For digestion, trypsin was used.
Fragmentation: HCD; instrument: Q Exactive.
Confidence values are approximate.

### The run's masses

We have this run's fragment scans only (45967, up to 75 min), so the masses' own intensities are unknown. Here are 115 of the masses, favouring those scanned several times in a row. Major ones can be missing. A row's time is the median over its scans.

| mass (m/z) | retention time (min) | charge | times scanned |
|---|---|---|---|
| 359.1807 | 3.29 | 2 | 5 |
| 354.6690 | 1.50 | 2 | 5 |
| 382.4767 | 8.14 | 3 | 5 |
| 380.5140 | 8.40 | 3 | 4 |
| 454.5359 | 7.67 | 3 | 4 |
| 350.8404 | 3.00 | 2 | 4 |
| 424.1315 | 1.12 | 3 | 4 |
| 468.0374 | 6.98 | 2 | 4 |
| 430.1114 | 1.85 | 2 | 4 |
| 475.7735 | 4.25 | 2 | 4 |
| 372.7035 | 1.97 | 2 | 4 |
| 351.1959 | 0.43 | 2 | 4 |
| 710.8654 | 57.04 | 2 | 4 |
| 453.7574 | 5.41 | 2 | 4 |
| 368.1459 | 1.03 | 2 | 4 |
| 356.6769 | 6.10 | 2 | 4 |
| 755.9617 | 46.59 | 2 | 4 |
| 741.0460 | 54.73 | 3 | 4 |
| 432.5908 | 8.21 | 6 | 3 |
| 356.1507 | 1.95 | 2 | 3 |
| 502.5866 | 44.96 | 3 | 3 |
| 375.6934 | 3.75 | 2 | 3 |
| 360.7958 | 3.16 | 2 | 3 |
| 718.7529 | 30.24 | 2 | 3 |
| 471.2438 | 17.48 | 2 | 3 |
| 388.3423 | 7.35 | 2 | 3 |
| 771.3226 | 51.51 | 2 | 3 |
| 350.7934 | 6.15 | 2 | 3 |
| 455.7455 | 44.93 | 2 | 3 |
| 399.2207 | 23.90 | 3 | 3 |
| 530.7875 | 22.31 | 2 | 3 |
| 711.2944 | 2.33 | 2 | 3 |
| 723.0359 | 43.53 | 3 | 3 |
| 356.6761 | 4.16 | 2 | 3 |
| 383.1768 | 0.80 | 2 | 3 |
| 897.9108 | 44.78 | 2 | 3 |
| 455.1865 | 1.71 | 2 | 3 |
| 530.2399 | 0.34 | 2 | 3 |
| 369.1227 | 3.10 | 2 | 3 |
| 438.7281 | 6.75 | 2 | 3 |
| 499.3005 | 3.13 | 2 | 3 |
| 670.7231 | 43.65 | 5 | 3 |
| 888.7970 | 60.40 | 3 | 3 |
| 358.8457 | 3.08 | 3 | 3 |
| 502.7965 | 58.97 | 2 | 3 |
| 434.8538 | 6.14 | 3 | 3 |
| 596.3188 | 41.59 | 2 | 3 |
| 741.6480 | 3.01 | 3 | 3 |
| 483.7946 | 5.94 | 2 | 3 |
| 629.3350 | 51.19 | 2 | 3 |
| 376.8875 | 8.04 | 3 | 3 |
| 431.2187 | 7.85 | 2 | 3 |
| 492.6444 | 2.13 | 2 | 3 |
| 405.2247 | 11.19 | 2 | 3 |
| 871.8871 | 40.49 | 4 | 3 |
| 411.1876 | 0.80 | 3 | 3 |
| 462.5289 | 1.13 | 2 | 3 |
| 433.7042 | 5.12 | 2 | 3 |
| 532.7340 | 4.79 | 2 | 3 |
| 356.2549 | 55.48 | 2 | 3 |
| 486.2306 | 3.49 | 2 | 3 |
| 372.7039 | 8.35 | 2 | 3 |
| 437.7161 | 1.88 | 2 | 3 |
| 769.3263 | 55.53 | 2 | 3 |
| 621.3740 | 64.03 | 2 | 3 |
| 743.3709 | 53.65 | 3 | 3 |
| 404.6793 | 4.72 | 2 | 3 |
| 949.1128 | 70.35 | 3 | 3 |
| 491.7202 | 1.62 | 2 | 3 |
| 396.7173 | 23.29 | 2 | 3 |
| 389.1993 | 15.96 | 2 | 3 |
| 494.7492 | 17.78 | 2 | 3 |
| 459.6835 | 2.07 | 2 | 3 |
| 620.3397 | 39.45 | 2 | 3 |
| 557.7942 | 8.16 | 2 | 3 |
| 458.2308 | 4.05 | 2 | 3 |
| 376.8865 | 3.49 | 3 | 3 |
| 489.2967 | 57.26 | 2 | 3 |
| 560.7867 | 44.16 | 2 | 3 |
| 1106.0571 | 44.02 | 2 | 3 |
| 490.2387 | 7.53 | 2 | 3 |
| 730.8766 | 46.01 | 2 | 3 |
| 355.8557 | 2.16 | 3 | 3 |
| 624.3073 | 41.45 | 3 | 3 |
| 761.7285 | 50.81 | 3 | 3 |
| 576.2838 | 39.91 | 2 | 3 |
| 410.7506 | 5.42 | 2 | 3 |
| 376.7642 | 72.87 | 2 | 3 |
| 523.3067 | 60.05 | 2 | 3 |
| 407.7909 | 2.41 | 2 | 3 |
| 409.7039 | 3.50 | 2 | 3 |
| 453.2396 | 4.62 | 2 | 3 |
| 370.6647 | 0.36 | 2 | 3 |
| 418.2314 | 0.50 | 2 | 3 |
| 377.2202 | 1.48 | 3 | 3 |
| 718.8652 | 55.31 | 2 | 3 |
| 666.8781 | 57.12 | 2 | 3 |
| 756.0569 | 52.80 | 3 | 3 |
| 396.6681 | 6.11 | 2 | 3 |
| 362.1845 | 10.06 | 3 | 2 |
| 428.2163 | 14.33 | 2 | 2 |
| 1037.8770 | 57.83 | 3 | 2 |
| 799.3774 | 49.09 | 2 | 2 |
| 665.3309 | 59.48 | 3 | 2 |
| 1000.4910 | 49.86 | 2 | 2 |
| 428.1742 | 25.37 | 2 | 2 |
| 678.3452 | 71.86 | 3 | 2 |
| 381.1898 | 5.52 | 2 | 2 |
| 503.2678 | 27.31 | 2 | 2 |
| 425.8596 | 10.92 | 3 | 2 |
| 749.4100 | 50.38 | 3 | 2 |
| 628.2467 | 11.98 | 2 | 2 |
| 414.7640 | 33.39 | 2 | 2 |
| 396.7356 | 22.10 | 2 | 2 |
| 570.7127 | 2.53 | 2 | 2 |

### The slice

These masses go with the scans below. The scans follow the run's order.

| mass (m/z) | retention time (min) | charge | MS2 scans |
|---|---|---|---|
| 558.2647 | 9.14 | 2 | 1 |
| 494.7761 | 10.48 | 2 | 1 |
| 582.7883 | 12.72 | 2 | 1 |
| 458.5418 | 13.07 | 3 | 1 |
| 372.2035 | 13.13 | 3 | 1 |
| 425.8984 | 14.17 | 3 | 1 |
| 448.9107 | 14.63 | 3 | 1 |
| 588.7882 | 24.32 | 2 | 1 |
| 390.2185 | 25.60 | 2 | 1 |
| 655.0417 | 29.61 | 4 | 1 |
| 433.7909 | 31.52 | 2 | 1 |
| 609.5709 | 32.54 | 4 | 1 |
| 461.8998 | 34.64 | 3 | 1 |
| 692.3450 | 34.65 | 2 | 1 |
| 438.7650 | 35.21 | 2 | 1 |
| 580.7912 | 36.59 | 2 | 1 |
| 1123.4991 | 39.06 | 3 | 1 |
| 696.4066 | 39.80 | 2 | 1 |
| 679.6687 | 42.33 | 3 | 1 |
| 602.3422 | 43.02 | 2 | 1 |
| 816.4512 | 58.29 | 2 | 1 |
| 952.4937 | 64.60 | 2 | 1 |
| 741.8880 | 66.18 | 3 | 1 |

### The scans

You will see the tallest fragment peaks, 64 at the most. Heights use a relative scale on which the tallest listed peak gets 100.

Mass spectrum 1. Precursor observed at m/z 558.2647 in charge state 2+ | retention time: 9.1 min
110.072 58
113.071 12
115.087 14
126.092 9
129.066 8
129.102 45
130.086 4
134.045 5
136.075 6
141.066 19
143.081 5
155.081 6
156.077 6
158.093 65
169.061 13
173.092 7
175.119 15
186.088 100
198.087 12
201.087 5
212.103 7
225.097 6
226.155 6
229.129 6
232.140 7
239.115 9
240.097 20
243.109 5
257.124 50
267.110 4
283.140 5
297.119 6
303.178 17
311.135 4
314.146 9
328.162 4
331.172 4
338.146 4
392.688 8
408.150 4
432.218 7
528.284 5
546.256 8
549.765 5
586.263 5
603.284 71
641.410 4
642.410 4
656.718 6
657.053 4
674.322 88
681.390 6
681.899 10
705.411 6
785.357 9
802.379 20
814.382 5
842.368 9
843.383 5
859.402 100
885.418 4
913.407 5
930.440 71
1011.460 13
Fragment ions: 110.072 [imm(H)]; 136.075 [imm(Y)]; 156.077 [y1]; 186.088 [internal-AGG]; 239.115 [y2-H2O]; 257.124 [y2]; 314.146 [y3]; 392.688 [b7-H2O++]; 674.322 [b5]; 785.357 [b7-NH3]; 802.379 [b7]; 842.368 [b8-NH3]; 859.402 [b8]
Top candidate: QYRPQ[Deamidated]AGGTH
Conf.: very low

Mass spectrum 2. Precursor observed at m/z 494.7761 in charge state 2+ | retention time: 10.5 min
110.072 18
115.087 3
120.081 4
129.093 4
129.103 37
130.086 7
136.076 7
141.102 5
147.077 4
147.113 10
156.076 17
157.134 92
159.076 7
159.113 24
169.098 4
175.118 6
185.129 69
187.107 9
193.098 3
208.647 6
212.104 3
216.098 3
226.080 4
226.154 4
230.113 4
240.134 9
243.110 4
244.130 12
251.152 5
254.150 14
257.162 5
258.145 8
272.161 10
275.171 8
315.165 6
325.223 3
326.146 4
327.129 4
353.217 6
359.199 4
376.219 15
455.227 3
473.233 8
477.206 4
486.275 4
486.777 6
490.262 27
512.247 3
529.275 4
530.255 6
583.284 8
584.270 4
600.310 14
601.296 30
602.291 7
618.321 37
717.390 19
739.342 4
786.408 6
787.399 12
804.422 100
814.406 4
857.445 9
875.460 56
Fragment ions: 129.103 [y1-H2O]; 130.086 [y1-NH3]; 147.113 [y1]; 157.134 [a2]; 159.076 [internal-AS]; 159.113 [internal-SV-CO]; 169.098 [internal-SV-H2O]; 185.129 [b2]; 187.107 [internal-SV]; 212.104 [internal-TQ-H2O]; 216.098 [internal-NT]; 230.113 [internal-TQ]; 243.110 [internal-QN]; 254.150 [b3-H2O]; 257.162 [y2-H2O]; 258.145 [y2-NH3]; 272.161 [b3]; 275.171 [y2]; 315.165 [internal-SVQ]; 353.217 [b4-H2O]; 359.199 [y6++]; 376.219 [y3]; 473.233 [y4-NH3]; 490.262 [y4]; 600.310 [y5-H2O]; 601.296 [y5-NH3]; 618.321 [y5]; 717.390 [y6]; 786.408 [y7-H2O]; 787.399 [y7-NH3]; 804.422 [y7]; 857.445 [y8-H2O]; 875.460 [y8]
Top candidate: IASVQNTQK
Conf.: very high

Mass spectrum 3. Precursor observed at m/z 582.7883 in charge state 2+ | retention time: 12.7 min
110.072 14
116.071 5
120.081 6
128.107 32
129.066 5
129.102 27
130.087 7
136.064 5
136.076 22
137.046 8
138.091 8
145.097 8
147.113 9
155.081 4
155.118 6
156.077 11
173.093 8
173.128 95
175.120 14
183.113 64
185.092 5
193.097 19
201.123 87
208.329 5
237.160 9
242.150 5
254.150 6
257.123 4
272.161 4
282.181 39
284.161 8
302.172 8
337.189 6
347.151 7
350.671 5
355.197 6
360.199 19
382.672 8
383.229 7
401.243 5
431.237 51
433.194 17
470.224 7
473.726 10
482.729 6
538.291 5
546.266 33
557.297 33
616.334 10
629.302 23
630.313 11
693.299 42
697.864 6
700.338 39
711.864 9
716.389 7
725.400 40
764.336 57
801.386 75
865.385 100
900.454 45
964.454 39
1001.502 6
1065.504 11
Fragment ions: 129.066 [internal-AG]; 145.097 [internal-TA-CO]; 155.081 [internal-TA-H2O]; 173.093 [internal-TA]; 173.128 [a2]; 175.120 [y1]; 183.113 [b2-H2O]; 201.123 [b2]; 254.150 [internal-VTA-H2O]; 257.123 [internal-AGQ]; 272.161 [internal-VTA]; 282.181 [b3-H2O]; 284.161 [internal-TVT-H2O]; 302.172 [internal-TVT]; 347.151 [y6++]; 350.671 [y7-CH4SO++]; 360.199 [y3]; 382.672 [y7++]; 383.229 [b4-H2O]; 401.243 [b4]; 431.237 [y4]; 433.194 [y8++]; 473.726 [y9-H2O++]; 482.729 [y9++]; 546.266 [y5]; 629.302 [y6-CH4SO]; 693.299 [y6]; 700.338 [y7-CH4SO]; 764.336 [y7]; 801.386 [y8-CH4SO]; 865.385 [y8]; 900.454 [y9-CH4SO]; 964.454 [y9]; 1001.502 [y10-CH4SO]; 1065.504 [y10]
Top candidate: VTVTAM[Oxidation]DAGQR
Conf.: very high

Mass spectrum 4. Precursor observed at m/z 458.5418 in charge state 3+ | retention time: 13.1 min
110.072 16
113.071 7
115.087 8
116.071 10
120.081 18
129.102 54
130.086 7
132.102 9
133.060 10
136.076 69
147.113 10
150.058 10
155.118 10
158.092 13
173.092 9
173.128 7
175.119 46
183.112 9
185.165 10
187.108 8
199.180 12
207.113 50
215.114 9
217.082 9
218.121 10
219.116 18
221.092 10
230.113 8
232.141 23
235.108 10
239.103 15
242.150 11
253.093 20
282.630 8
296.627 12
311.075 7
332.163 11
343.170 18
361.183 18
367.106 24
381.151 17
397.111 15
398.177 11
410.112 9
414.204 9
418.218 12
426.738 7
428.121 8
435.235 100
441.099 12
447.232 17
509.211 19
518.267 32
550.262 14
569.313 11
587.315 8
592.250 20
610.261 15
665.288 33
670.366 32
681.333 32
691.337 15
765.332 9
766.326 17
Fragment ions: 110.072 [imm(H)]; 136.076 [imm(Y)]; 158.092 [y1-NH3]; 175.119 [y1]; 218.121 [y3++]; 253.093 [b2]; 296.627 [b5-H2O++]; 381.151 [b3]; 435.235 [y3]; 509.211 [b4]; 550.262 [y4]; 592.250 [b5-H2O]; 610.261 [b5]; 665.288 [y5]
Top candidate: DHQQTVDDPYR
Conf.: very high

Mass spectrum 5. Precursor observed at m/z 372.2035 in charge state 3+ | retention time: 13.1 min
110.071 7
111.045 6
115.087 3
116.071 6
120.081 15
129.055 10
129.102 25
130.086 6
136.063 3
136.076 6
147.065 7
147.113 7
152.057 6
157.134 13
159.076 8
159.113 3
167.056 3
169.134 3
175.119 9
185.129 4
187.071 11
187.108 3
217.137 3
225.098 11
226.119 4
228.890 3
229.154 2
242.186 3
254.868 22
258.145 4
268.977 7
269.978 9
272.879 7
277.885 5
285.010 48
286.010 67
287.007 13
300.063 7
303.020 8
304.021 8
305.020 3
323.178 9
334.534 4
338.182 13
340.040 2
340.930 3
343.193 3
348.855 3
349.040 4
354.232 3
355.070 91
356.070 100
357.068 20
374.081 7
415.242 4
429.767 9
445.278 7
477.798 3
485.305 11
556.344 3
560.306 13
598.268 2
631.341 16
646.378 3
Fragment ions: 110.071 [imm(H)]; 129.102 [y1-H2O]; 130.086 [y1-NH3]; 147.113 [y1]; 225.098 [b2]; 338.182 [b3]; 343.193 [y8+++]; 598.268 [b5]; 646.378 [y5]
Top candidate: SHLMEELKK
Conf.: high

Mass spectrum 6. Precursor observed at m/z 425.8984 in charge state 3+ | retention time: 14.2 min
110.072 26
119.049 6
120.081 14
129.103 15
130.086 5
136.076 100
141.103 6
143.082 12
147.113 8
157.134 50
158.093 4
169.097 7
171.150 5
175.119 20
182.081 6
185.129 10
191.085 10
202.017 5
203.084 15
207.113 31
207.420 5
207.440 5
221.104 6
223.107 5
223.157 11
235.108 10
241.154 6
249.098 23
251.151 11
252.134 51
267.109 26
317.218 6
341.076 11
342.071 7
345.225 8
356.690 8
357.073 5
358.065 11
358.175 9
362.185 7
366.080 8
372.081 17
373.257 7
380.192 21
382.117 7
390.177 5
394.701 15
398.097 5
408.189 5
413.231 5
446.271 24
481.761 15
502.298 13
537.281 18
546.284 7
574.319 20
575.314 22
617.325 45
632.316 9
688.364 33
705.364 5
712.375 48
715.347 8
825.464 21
Fragment ions: 110.072 [imm(H)]; 157.134 [a2]; 158.093 [y1-NH3]; 175.119 [y1]; 185.129 [b2]; 345.225 [y3]; 356.690 [y6++]; 362.185 [internal-LEH-H2O]; 380.192 [internal-LEH]; 413.231 [y7++]; 446.271 [y4]; 481.761 [y8++]; 537.281 [y9-H2O++]; 546.284 [y9++]; 575.314 [y5]; 712.375 [y6]; 825.464 [y7]
Top candidate: ALEHIHETGLR
Conf.: very high

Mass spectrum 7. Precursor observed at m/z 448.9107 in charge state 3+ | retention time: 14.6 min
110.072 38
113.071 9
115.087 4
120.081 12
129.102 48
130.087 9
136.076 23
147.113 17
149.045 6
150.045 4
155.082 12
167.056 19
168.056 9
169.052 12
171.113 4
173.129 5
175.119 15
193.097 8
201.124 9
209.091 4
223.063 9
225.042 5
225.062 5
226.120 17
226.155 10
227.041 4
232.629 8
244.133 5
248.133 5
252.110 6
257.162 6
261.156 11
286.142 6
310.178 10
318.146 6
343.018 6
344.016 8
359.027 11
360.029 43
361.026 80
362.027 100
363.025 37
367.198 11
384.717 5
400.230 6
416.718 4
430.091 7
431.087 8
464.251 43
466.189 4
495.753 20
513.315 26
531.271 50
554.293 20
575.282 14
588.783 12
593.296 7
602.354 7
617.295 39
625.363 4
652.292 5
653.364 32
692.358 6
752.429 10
Fragment ions: 129.102 [y1-H2O]; 130.087 [y1-NH3]; 136.076 [imm(Y)]; 147.113 [y1]; 226.155 [b2]; 232.629 [y4++]; 310.178 [y2]; 318.146 [internal-PGY]; 367.198 [y3]; 464.251 [y4]; 554.293 [b5]; 575.282 [y5-H2O]; 593.296 [y5]; 625.363 [a6]; 653.364 [b6]; 692.358 [y6]; 752.429 [b7]
Top candidate: KPQAEVVEPGYK
Conf.: very high

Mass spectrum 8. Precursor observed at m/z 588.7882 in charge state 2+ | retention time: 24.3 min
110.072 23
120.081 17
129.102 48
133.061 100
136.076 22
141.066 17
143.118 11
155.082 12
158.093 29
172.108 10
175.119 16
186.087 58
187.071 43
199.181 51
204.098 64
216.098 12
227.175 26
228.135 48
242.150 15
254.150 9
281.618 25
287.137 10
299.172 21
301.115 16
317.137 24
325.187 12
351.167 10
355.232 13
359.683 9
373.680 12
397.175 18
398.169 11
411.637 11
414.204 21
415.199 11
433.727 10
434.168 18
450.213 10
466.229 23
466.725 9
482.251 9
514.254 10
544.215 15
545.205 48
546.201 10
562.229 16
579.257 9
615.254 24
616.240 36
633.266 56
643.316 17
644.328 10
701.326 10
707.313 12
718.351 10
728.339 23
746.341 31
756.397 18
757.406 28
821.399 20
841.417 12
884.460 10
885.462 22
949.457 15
Fragment ions: 133.061 [y1]; 172.108 [a2]; 186.087 [y2-H2O]; 187.071 [y2-NH3]; 204.098 [y2]; 287.137 [b3]; 299.172 [internal-LNA]; 301.115 [y3-NH3]; 398.169 [b4-NH3]; 414.204 [y4-NH3]; 415.199 [b4]; 434.168 [internal-ASQM[Oxidation]]; 544.215 [b5-H2O]; 545.205 [b5-NH3]; 562.229 [b5]; 615.254 [b6-H2O]; 616.240 [b6-NH3]; 633.266 [b6]; 718.351 [a7]; 728.339 [b7-H2O]; 746.341 [b7]; 841.417 [b8-H2O]
Top candidate: QASQM[Oxidation]AILNAN
Conf.: very high

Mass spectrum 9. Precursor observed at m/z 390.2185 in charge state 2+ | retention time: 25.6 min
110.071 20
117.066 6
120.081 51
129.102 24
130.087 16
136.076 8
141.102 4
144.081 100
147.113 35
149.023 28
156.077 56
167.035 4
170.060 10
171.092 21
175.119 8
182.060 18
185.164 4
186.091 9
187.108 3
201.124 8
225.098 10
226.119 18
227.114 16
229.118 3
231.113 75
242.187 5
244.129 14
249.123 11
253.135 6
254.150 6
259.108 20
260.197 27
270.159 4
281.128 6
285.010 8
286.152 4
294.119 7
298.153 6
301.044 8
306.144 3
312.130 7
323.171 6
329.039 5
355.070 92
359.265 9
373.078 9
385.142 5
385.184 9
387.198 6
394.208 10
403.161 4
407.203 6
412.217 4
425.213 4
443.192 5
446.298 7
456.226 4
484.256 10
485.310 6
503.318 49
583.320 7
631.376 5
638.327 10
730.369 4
Fragment ions: 120.081 [imm(F)]; 129.102 [y1-H2O]; 130.087 [y1-NH3]; 147.113 [y1]; 226.119 [internal-GSV-H2O]; 242.187 [y2-H2O]; 244.129 [internal-GSV]; 249.123 [a2]; 259.108 [b2-H2O]; 260.197 [y2]; 306.144 [a3]; 359.265 [y3]; 403.161 [b4-H2O]; 446.298 [y4]; 485.310 [y5-H2O]; 503.318 [y5]
Top candidate: EFGSVLK
Conf.: high

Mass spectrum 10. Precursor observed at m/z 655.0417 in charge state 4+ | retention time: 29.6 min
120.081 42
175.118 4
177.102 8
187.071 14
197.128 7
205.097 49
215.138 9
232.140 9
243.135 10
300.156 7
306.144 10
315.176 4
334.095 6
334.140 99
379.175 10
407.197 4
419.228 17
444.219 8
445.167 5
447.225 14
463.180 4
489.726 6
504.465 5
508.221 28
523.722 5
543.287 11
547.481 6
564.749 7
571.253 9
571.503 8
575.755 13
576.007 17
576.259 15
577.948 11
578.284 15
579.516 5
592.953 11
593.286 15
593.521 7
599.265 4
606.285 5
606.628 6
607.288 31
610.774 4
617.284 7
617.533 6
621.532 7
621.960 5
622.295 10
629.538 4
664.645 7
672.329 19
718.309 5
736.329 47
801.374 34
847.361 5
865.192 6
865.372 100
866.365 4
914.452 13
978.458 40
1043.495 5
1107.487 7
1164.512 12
Fragment ions: no ion series assigned
Top candidate: no confident match

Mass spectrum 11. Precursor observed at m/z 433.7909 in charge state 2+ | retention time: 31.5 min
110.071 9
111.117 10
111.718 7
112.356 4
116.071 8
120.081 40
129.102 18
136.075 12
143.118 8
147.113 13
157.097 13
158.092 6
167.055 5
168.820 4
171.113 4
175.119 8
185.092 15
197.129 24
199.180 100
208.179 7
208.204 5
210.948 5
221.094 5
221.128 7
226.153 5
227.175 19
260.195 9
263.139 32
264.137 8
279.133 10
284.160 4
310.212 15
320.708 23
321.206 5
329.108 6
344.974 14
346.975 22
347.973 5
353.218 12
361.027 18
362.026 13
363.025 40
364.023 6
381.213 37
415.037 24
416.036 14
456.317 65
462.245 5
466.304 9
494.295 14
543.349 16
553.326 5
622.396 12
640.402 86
Fragment ions: 129.102 [y1-H2O]; 147.113 [y1]; 199.180 [a2]; 227.175 [b2]; 260.195 [y2]; 284.160 [internal-SPV]; 310.212 [internal-PVI]; 320.708 [y6++]; 381.213 [internal-PSPV]; 456.317 [y4]; 494.295 [internal-PSPVI]; 543.349 [y5]; 622.396 [y6-H2O]; 640.402 [y6]
Top candidate: ILPSPVIK
Conf.: high

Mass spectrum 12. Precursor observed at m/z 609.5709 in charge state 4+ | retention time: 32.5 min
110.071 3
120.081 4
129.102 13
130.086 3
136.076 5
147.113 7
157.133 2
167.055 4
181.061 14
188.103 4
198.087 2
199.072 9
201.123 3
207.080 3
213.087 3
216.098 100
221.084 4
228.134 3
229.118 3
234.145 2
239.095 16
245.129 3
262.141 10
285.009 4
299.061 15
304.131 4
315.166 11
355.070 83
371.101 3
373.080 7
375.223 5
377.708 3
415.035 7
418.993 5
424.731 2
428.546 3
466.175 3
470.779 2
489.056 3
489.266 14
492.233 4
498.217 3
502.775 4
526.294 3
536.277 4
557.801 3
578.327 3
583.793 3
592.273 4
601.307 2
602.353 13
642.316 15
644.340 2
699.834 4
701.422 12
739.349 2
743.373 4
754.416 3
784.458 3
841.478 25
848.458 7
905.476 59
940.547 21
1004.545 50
Fragment ions: no ion series assigned
Top candidate: not identified
Several fragments fit a peptide of similar m/z: SQVGM[Oxidation]VLNLDK/2 at m/z 610.33, with 147.113 [y1]; 216.098 [b2]; 262.141 [y2]; 315.166 [b3]; 375.223 [y3]; 489.266 [y4]; 602.353 [y5]; 701.422 [y6]; 848.458 [y7]; 905.476 [y8]; 1004.545 [y9]

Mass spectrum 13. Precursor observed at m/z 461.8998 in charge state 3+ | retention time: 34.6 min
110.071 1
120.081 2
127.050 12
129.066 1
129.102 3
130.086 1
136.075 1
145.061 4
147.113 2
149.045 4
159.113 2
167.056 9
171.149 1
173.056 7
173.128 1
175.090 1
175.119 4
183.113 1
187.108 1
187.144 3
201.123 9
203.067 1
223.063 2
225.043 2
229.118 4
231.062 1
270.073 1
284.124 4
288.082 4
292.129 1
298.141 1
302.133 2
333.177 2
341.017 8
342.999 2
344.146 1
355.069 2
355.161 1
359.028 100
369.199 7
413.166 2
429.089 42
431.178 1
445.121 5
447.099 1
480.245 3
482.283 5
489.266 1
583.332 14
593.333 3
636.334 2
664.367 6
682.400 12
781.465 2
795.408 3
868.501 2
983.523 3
Fragment ions: 110.071 [imm(H)]; 145.061 [a2]; 173.056 [b2]; 175.119 [y1]; 270.073 [b3-H2O]; 284.124 [internal-DSV-H2O]; 288.082 [b3]; 302.133 [internal-DSV]; 344.146 [internal-DDL]; 369.199 [y3]; 431.178 [internal-DLDS]; 482.283 [y4]; 583.332 [y5]; 682.400 [y6]; 781.465 [y7]; 868.501 [y8]; 983.523 [y9]
Top candidate: GDDLDSVVTLGHR
Conf.: very high

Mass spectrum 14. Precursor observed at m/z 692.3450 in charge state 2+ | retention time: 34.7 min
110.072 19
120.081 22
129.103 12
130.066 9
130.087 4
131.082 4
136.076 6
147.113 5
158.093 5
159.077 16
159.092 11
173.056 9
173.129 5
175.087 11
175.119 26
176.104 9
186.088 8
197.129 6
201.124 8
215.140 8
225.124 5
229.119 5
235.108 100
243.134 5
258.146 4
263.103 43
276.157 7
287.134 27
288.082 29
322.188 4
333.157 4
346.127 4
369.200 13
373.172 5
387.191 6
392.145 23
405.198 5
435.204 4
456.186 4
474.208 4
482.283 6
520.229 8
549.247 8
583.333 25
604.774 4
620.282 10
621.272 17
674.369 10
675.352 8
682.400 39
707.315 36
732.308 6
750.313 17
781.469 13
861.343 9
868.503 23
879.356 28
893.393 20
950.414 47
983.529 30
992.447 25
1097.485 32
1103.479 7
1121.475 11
Same neutral mass as scan 13, in a different charge state and at about the same time. Shared peaks include that scan's y1, y3, y4, y5, y6, y7, y8 and y9.
Fragment ions: 110.072 [imm(H)]; 158.093 [y1-NH3]; 173.056 [b2]; 175.119 [y1]; 288.082 [b3]; 369.200 [y3]; 482.283 [y4]; 583.333 [y5]; 682.400 [y6]; 781.469 [y7]; 868.503 [y8]; 983.529 [y9]
Top candidate: GDDLDSVVTLGHR
Conf.: very high
Another precursor seems to contribute: DFELEETDEEK/2 at m/z 692.30, with 147.113 [y1]; 263.103 [b2]; 276.157 [y2]; 392.145 [b3]; 405.198 [y3]; 520.229 [y4]; 621.272 [y5]; 750.313 [y6]; 879.356 [y7]; 992.447 [y8]

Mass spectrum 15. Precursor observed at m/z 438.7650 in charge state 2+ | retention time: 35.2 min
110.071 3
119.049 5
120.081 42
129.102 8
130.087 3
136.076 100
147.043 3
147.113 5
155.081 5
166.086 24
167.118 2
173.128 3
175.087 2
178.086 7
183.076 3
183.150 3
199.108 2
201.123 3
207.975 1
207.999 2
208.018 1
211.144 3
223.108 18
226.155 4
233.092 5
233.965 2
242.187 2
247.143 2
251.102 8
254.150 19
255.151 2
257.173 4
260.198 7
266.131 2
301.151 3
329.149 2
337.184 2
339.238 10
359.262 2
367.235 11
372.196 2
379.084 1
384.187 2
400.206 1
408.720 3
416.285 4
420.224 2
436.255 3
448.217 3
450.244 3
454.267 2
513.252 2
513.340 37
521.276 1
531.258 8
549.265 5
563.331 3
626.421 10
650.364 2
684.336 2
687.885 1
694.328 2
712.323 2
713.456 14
Fragment ions: 129.102 [y1-H2O]; 130.087 [y1-NH3]; 136.076 [imm(Y)]; 147.113 [y1]; 155.081 [internal-PG]; 173.128 [internal-SL-CO]; 183.150 [internal-LP-CO]; 201.123 [internal-SL]; 211.144 [internal-LP]; 223.108 [a2]; 233.092 [b2-H2O]; 242.187 [y2-H2O]; 251.102 [b2]; 254.150 [internal-PGV]; 257.173 [y5++]; 260.198 [y2]; 359.262 [y3]; 367.235 [internal-LPGV]; 416.285 [y4]; 513.340 [y5]; 626.421 [y6]; 713.456 [y7]
Top candidate: YSLPGVIK
Conf.: very high

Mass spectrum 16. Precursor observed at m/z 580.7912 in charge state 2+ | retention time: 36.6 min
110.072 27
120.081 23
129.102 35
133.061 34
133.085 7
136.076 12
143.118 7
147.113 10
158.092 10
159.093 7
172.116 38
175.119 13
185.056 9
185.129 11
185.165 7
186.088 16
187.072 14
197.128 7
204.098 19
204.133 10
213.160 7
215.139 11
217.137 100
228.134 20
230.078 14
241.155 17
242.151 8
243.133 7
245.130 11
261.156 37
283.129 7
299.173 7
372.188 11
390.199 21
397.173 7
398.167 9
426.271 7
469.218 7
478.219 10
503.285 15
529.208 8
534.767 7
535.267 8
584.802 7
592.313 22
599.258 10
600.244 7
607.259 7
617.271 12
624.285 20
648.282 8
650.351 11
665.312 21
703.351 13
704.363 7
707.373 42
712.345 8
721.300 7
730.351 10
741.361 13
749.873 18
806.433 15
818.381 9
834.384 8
Relative to scan 8, this peptide measures about 15.99 Da lighter. Recurring here: scan 8's y1 and y2. Shifted by that mass: that scan's b6 to 617.271, b7 to 730.351.
Fragment ions: 133.061 [y1]; 186.088 [y2-H2O]; 187.072 [y2-NH3]; 204.098 [y2]; 398.167 [b4-NH3]; 529.208 [b5-NH3]; 599.258 [b6-H2O]; 600.244 [b6-NH3]; 617.271 [b6]; 712.345 [b7-H2O]; 730.351 [b7]
Top candidate: QASQMAILNAN
Conf.: high

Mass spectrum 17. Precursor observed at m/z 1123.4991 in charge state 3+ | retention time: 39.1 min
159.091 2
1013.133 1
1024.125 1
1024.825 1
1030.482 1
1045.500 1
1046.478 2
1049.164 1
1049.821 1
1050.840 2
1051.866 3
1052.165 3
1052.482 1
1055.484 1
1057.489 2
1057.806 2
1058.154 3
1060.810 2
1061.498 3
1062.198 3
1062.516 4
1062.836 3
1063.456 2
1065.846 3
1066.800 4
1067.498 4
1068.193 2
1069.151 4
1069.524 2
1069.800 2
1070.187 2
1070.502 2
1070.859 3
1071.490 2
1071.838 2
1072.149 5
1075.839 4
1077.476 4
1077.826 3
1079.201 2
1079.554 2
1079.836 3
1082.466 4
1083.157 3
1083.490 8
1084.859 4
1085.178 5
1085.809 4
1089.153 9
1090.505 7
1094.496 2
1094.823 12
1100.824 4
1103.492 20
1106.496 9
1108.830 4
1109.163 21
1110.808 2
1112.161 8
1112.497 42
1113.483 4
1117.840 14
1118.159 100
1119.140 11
Fragment ions: no ion series assigned
Top candidate: unidentified

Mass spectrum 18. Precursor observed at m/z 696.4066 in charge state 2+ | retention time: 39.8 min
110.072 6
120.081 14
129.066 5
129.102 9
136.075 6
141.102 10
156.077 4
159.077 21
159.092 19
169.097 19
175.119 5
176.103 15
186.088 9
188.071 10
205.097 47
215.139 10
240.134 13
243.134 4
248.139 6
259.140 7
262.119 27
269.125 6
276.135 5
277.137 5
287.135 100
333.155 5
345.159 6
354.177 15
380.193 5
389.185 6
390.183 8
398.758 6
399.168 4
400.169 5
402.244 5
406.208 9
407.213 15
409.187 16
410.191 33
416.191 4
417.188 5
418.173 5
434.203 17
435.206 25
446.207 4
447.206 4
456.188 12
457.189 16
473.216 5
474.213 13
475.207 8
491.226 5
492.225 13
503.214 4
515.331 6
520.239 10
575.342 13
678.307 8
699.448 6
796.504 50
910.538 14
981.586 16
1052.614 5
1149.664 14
Fragment ions: 175.119 [y1]; 215.139 [a2]; 243.134 [b2]; 398.758 [y8++]; 402.244 [y4]; 515.331 [y5]; 575.342 [y12++]; 699.448 [y7]; 796.504 [y8]; 910.538 [y9]; 981.586 [y10]; 1052.614 [y11]; 1149.664 [y12]
Top candidate: LEPAANPALIGAVR
Conf.: very high

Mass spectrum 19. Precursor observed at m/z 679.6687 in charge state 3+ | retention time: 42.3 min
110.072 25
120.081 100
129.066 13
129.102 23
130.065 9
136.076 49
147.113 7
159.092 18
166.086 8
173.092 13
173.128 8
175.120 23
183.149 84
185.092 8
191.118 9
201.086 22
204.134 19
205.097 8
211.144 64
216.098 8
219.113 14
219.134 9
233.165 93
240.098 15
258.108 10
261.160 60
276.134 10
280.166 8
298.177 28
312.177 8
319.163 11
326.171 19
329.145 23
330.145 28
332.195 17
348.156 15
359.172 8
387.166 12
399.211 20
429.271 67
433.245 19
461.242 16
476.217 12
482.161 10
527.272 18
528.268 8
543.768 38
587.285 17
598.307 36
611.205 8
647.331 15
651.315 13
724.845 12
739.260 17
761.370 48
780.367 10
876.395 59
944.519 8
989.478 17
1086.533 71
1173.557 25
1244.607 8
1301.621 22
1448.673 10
Fragment ions: 110.072 [imm(H)]; 120.081 [imm(F)]; 129.066 [internal-GA]; 136.076 [imm(Y)]; 173.092 [internal-AE-CO]; 175.120 [y1]; 183.149 [internal-PI-CO]; 185.092 [internal-SP]; 191.118 [internal-FA-CO]; 201.086 [internal-AE]; 205.097 [internal-FG]; 211.144 [internal-PI]; 216.098 [internal-QS]; 219.113 [internal-FA]; 233.165 [a2]; 240.098 [internal-EQ-H2O]; 258.108 [internal-EQ]; 261.160 [b2]; 276.134 [internal-QF]; 280.166 [internal-SPI-H2O]; 298.177 [internal-SPI]; 312.177 [y2]; 326.171 [internal-PID]; 329.145 [internal-AEQ]; 330.145 [internal-FAE-H2O]; 332.195 [b3]; 348.156 [internal-FAE]; 399.211 [y3]; 433.245 [a4]; 461.242 [b4]; 476.217 [internal-FAEQ]; 527.272 [y4]; 543.768 [y9++]; 587.285 [y10++]; 598.307 [y5]; 651.315 [y12++]; 724.845 [y13++]; 761.370 [y6]; 780.367 [y14-NH3++]; 876.395 [y7]; 989.478 [y8]; 1086.533 [y9]; 1173.557 [y10]; 1244.607 [y11]; 1301.621 [y12]; 1448.673 [y13]
Top candidate: IFAEQFGASPIDYAQSHR
Conf.: very high

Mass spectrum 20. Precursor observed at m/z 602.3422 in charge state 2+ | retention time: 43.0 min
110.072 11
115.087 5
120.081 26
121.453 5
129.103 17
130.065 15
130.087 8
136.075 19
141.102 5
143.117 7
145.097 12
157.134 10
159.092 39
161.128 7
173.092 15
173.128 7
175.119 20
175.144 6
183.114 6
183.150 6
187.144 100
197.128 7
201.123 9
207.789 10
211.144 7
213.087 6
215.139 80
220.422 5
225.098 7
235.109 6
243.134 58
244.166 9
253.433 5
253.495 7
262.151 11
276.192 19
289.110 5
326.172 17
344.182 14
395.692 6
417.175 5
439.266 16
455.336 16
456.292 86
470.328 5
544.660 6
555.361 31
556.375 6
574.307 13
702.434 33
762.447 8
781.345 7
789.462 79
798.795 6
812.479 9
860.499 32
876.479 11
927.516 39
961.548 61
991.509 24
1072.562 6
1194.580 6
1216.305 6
Fragment ions: 120.081 [imm(F)]; 145.097 [internal-TA-CO]; 173.092 [internal-TA]; 175.119 [y1]; 183.150 [internal-PL-CO]; 197.128 [internal-VP]; 211.144 [internal-PL]; 215.139 [a2]; 235.109 [internal-SF]; 243.134 [b2]; 326.172 [b3-H2O]; 344.182 [b3]; 439.266 [y4-NH3]; 456.292 [y4]; 555.361 [y5]; 702.434 [y6]; 789.462 [y7]; 860.499 [y8]; 961.548 [y9]
Top candidate: LETASFVPLAR
Conf.: very high

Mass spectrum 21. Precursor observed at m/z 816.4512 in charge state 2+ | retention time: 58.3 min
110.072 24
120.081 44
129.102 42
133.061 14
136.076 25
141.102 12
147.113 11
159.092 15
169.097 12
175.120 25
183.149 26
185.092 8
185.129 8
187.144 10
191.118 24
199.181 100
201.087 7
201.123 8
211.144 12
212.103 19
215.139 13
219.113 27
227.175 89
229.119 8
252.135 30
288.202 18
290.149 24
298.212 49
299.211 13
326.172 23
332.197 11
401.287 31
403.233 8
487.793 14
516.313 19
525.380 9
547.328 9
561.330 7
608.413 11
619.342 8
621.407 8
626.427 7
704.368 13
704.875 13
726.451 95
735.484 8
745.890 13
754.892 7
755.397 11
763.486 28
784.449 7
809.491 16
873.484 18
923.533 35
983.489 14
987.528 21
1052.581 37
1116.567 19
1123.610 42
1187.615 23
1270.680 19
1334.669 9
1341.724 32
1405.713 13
Fragment ions: 120.081 [imm(F)]; 175.120 [y1]; 183.149 [internal-PI-CO]; 185.129 [internal-IA]; 191.118 [internal-AF-CO]; 199.181 [a2]; 201.087 [internal-AE]; 201.123 [internal-ID-CO]; 211.144 [internal-PI]; 219.113 [internal-AF]; 227.175 [b2]; 229.119 [internal-ID]; 288.202 [y2]; 290.149 [internal-AFA]; 298.212 [b3]; 326.172 [internal-PID]; 332.197 [internal-IAF]; 401.287 [y3]; 403.233 [internal-IAFA]; 516.313 [b5]; 726.451 [y6]; 784.449 [prec-CH4SO++]; 809.491 [y7-CH4SO]; 873.484 [y7]; 923.533 [y8-CH4SO]; 987.528 [y8]; 1052.581 [b10-CH4SO]; 1116.567 [b10]; 1123.610 [y10-CH4SO]; 1187.615 [y10]; 1270.680 [y11-CH4SO]; 1334.669 [y11]; 1405.713 [y12]
Top candidate: LIAFAENM[Oxidation]PIDILR
Conf.: very high

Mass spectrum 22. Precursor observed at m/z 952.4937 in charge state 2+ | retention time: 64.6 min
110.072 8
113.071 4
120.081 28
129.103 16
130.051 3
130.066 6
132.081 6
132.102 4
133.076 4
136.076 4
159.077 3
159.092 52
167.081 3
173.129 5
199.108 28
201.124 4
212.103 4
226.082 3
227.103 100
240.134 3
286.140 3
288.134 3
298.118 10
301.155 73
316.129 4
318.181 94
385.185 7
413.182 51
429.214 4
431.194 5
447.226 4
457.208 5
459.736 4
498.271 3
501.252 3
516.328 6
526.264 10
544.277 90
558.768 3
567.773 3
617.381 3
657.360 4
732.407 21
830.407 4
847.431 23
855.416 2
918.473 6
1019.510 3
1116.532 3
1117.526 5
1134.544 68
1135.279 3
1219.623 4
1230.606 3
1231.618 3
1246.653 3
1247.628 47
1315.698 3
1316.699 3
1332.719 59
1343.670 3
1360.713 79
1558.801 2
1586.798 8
Fragment ions: 120.081 [imm(F)]; 132.102 [y1]; 159.092 [imm(W)]; 199.108 [internal-PE-CO]; 227.103 [internal-PE]; 288.134 [internal-EW-CO]; 298.118 [internal-EW-H2O]; 316.129 [internal-EW]; 318.181 [y2]; 413.182 [internal-PEW]; 429.214 [y3-H2O]; 447.226 [y3]; 459.736 [b8++]; 501.252 [b9-H2O++]; 516.328 [b4]; 526.264 [y4-H2O]; 544.277 [y4]; 558.768 [b10-H2O++]; 567.773 [b10++]; 617.381 [b5]; 657.360 [y5]; 732.407 [b6]; 830.407 [b7-NH3]; 847.431 [b7]; 918.473 [b8]; 1019.510 [b9]; 1116.532 [b10-H2O]; 1117.526 [b10-NH3]; 1134.544 [b10]; 1230.606 [b11-NH3]; 1231.618 [b11-NH3 isotope]; 1247.628 [b11]; 1332.719 [a12]; 1343.670 [b12-NH3]; 1360.713 [b12]; 1558.801 [a14]; 1586.798 [b14]
Top candidate: RVFITDDATDLIPEWL
Conf.: very high

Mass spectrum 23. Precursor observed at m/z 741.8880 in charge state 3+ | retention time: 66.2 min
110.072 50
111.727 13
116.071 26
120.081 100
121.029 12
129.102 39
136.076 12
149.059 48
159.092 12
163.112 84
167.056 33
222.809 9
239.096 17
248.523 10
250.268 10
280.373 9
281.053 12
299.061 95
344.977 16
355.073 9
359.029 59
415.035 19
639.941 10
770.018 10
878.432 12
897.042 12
Fragment ions: no ion series assigned
Top candidate: unidentified

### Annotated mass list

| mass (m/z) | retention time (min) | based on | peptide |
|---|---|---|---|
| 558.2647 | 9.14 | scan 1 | QYRPQ[Deamidated]AGGTH (only a guess) |
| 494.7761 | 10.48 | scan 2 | IASVQNTQK |
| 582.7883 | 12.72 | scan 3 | VTVTAM[Oxidation]DAGQR |
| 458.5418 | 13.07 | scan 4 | DHQQTVDDPYR |
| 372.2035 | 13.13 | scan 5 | SHLMEELKK |
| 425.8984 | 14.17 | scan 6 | ALEHIHETGLR |
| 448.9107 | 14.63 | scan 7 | KPQAEVVEPGYK |
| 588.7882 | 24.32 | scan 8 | QASQM[Oxidation]AILNAN |
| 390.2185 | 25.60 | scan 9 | EFGSVLK |
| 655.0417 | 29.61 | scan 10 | unknown |
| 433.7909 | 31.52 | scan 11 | ILPSPVIK |
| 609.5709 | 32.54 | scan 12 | unknown |
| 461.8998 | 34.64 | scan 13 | GDDLDSVVTLGHR |
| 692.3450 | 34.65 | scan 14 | GDDLDSVVTLGHR |
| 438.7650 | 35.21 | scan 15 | YSLPGVIK |
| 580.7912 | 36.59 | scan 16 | QASQMAILNAN |
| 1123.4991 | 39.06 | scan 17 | unknown |
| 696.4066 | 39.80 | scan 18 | LEPAANPALIGAVR |
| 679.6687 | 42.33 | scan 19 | IFAEQFGASPIDYAQSHR |
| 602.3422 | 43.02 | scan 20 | LETASFVPLAR |
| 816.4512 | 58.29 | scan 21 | LIAFAENM[Oxidation]PIDILR |
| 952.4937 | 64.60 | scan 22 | RVFITDDATDLIPEWL |
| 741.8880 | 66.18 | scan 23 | unknown |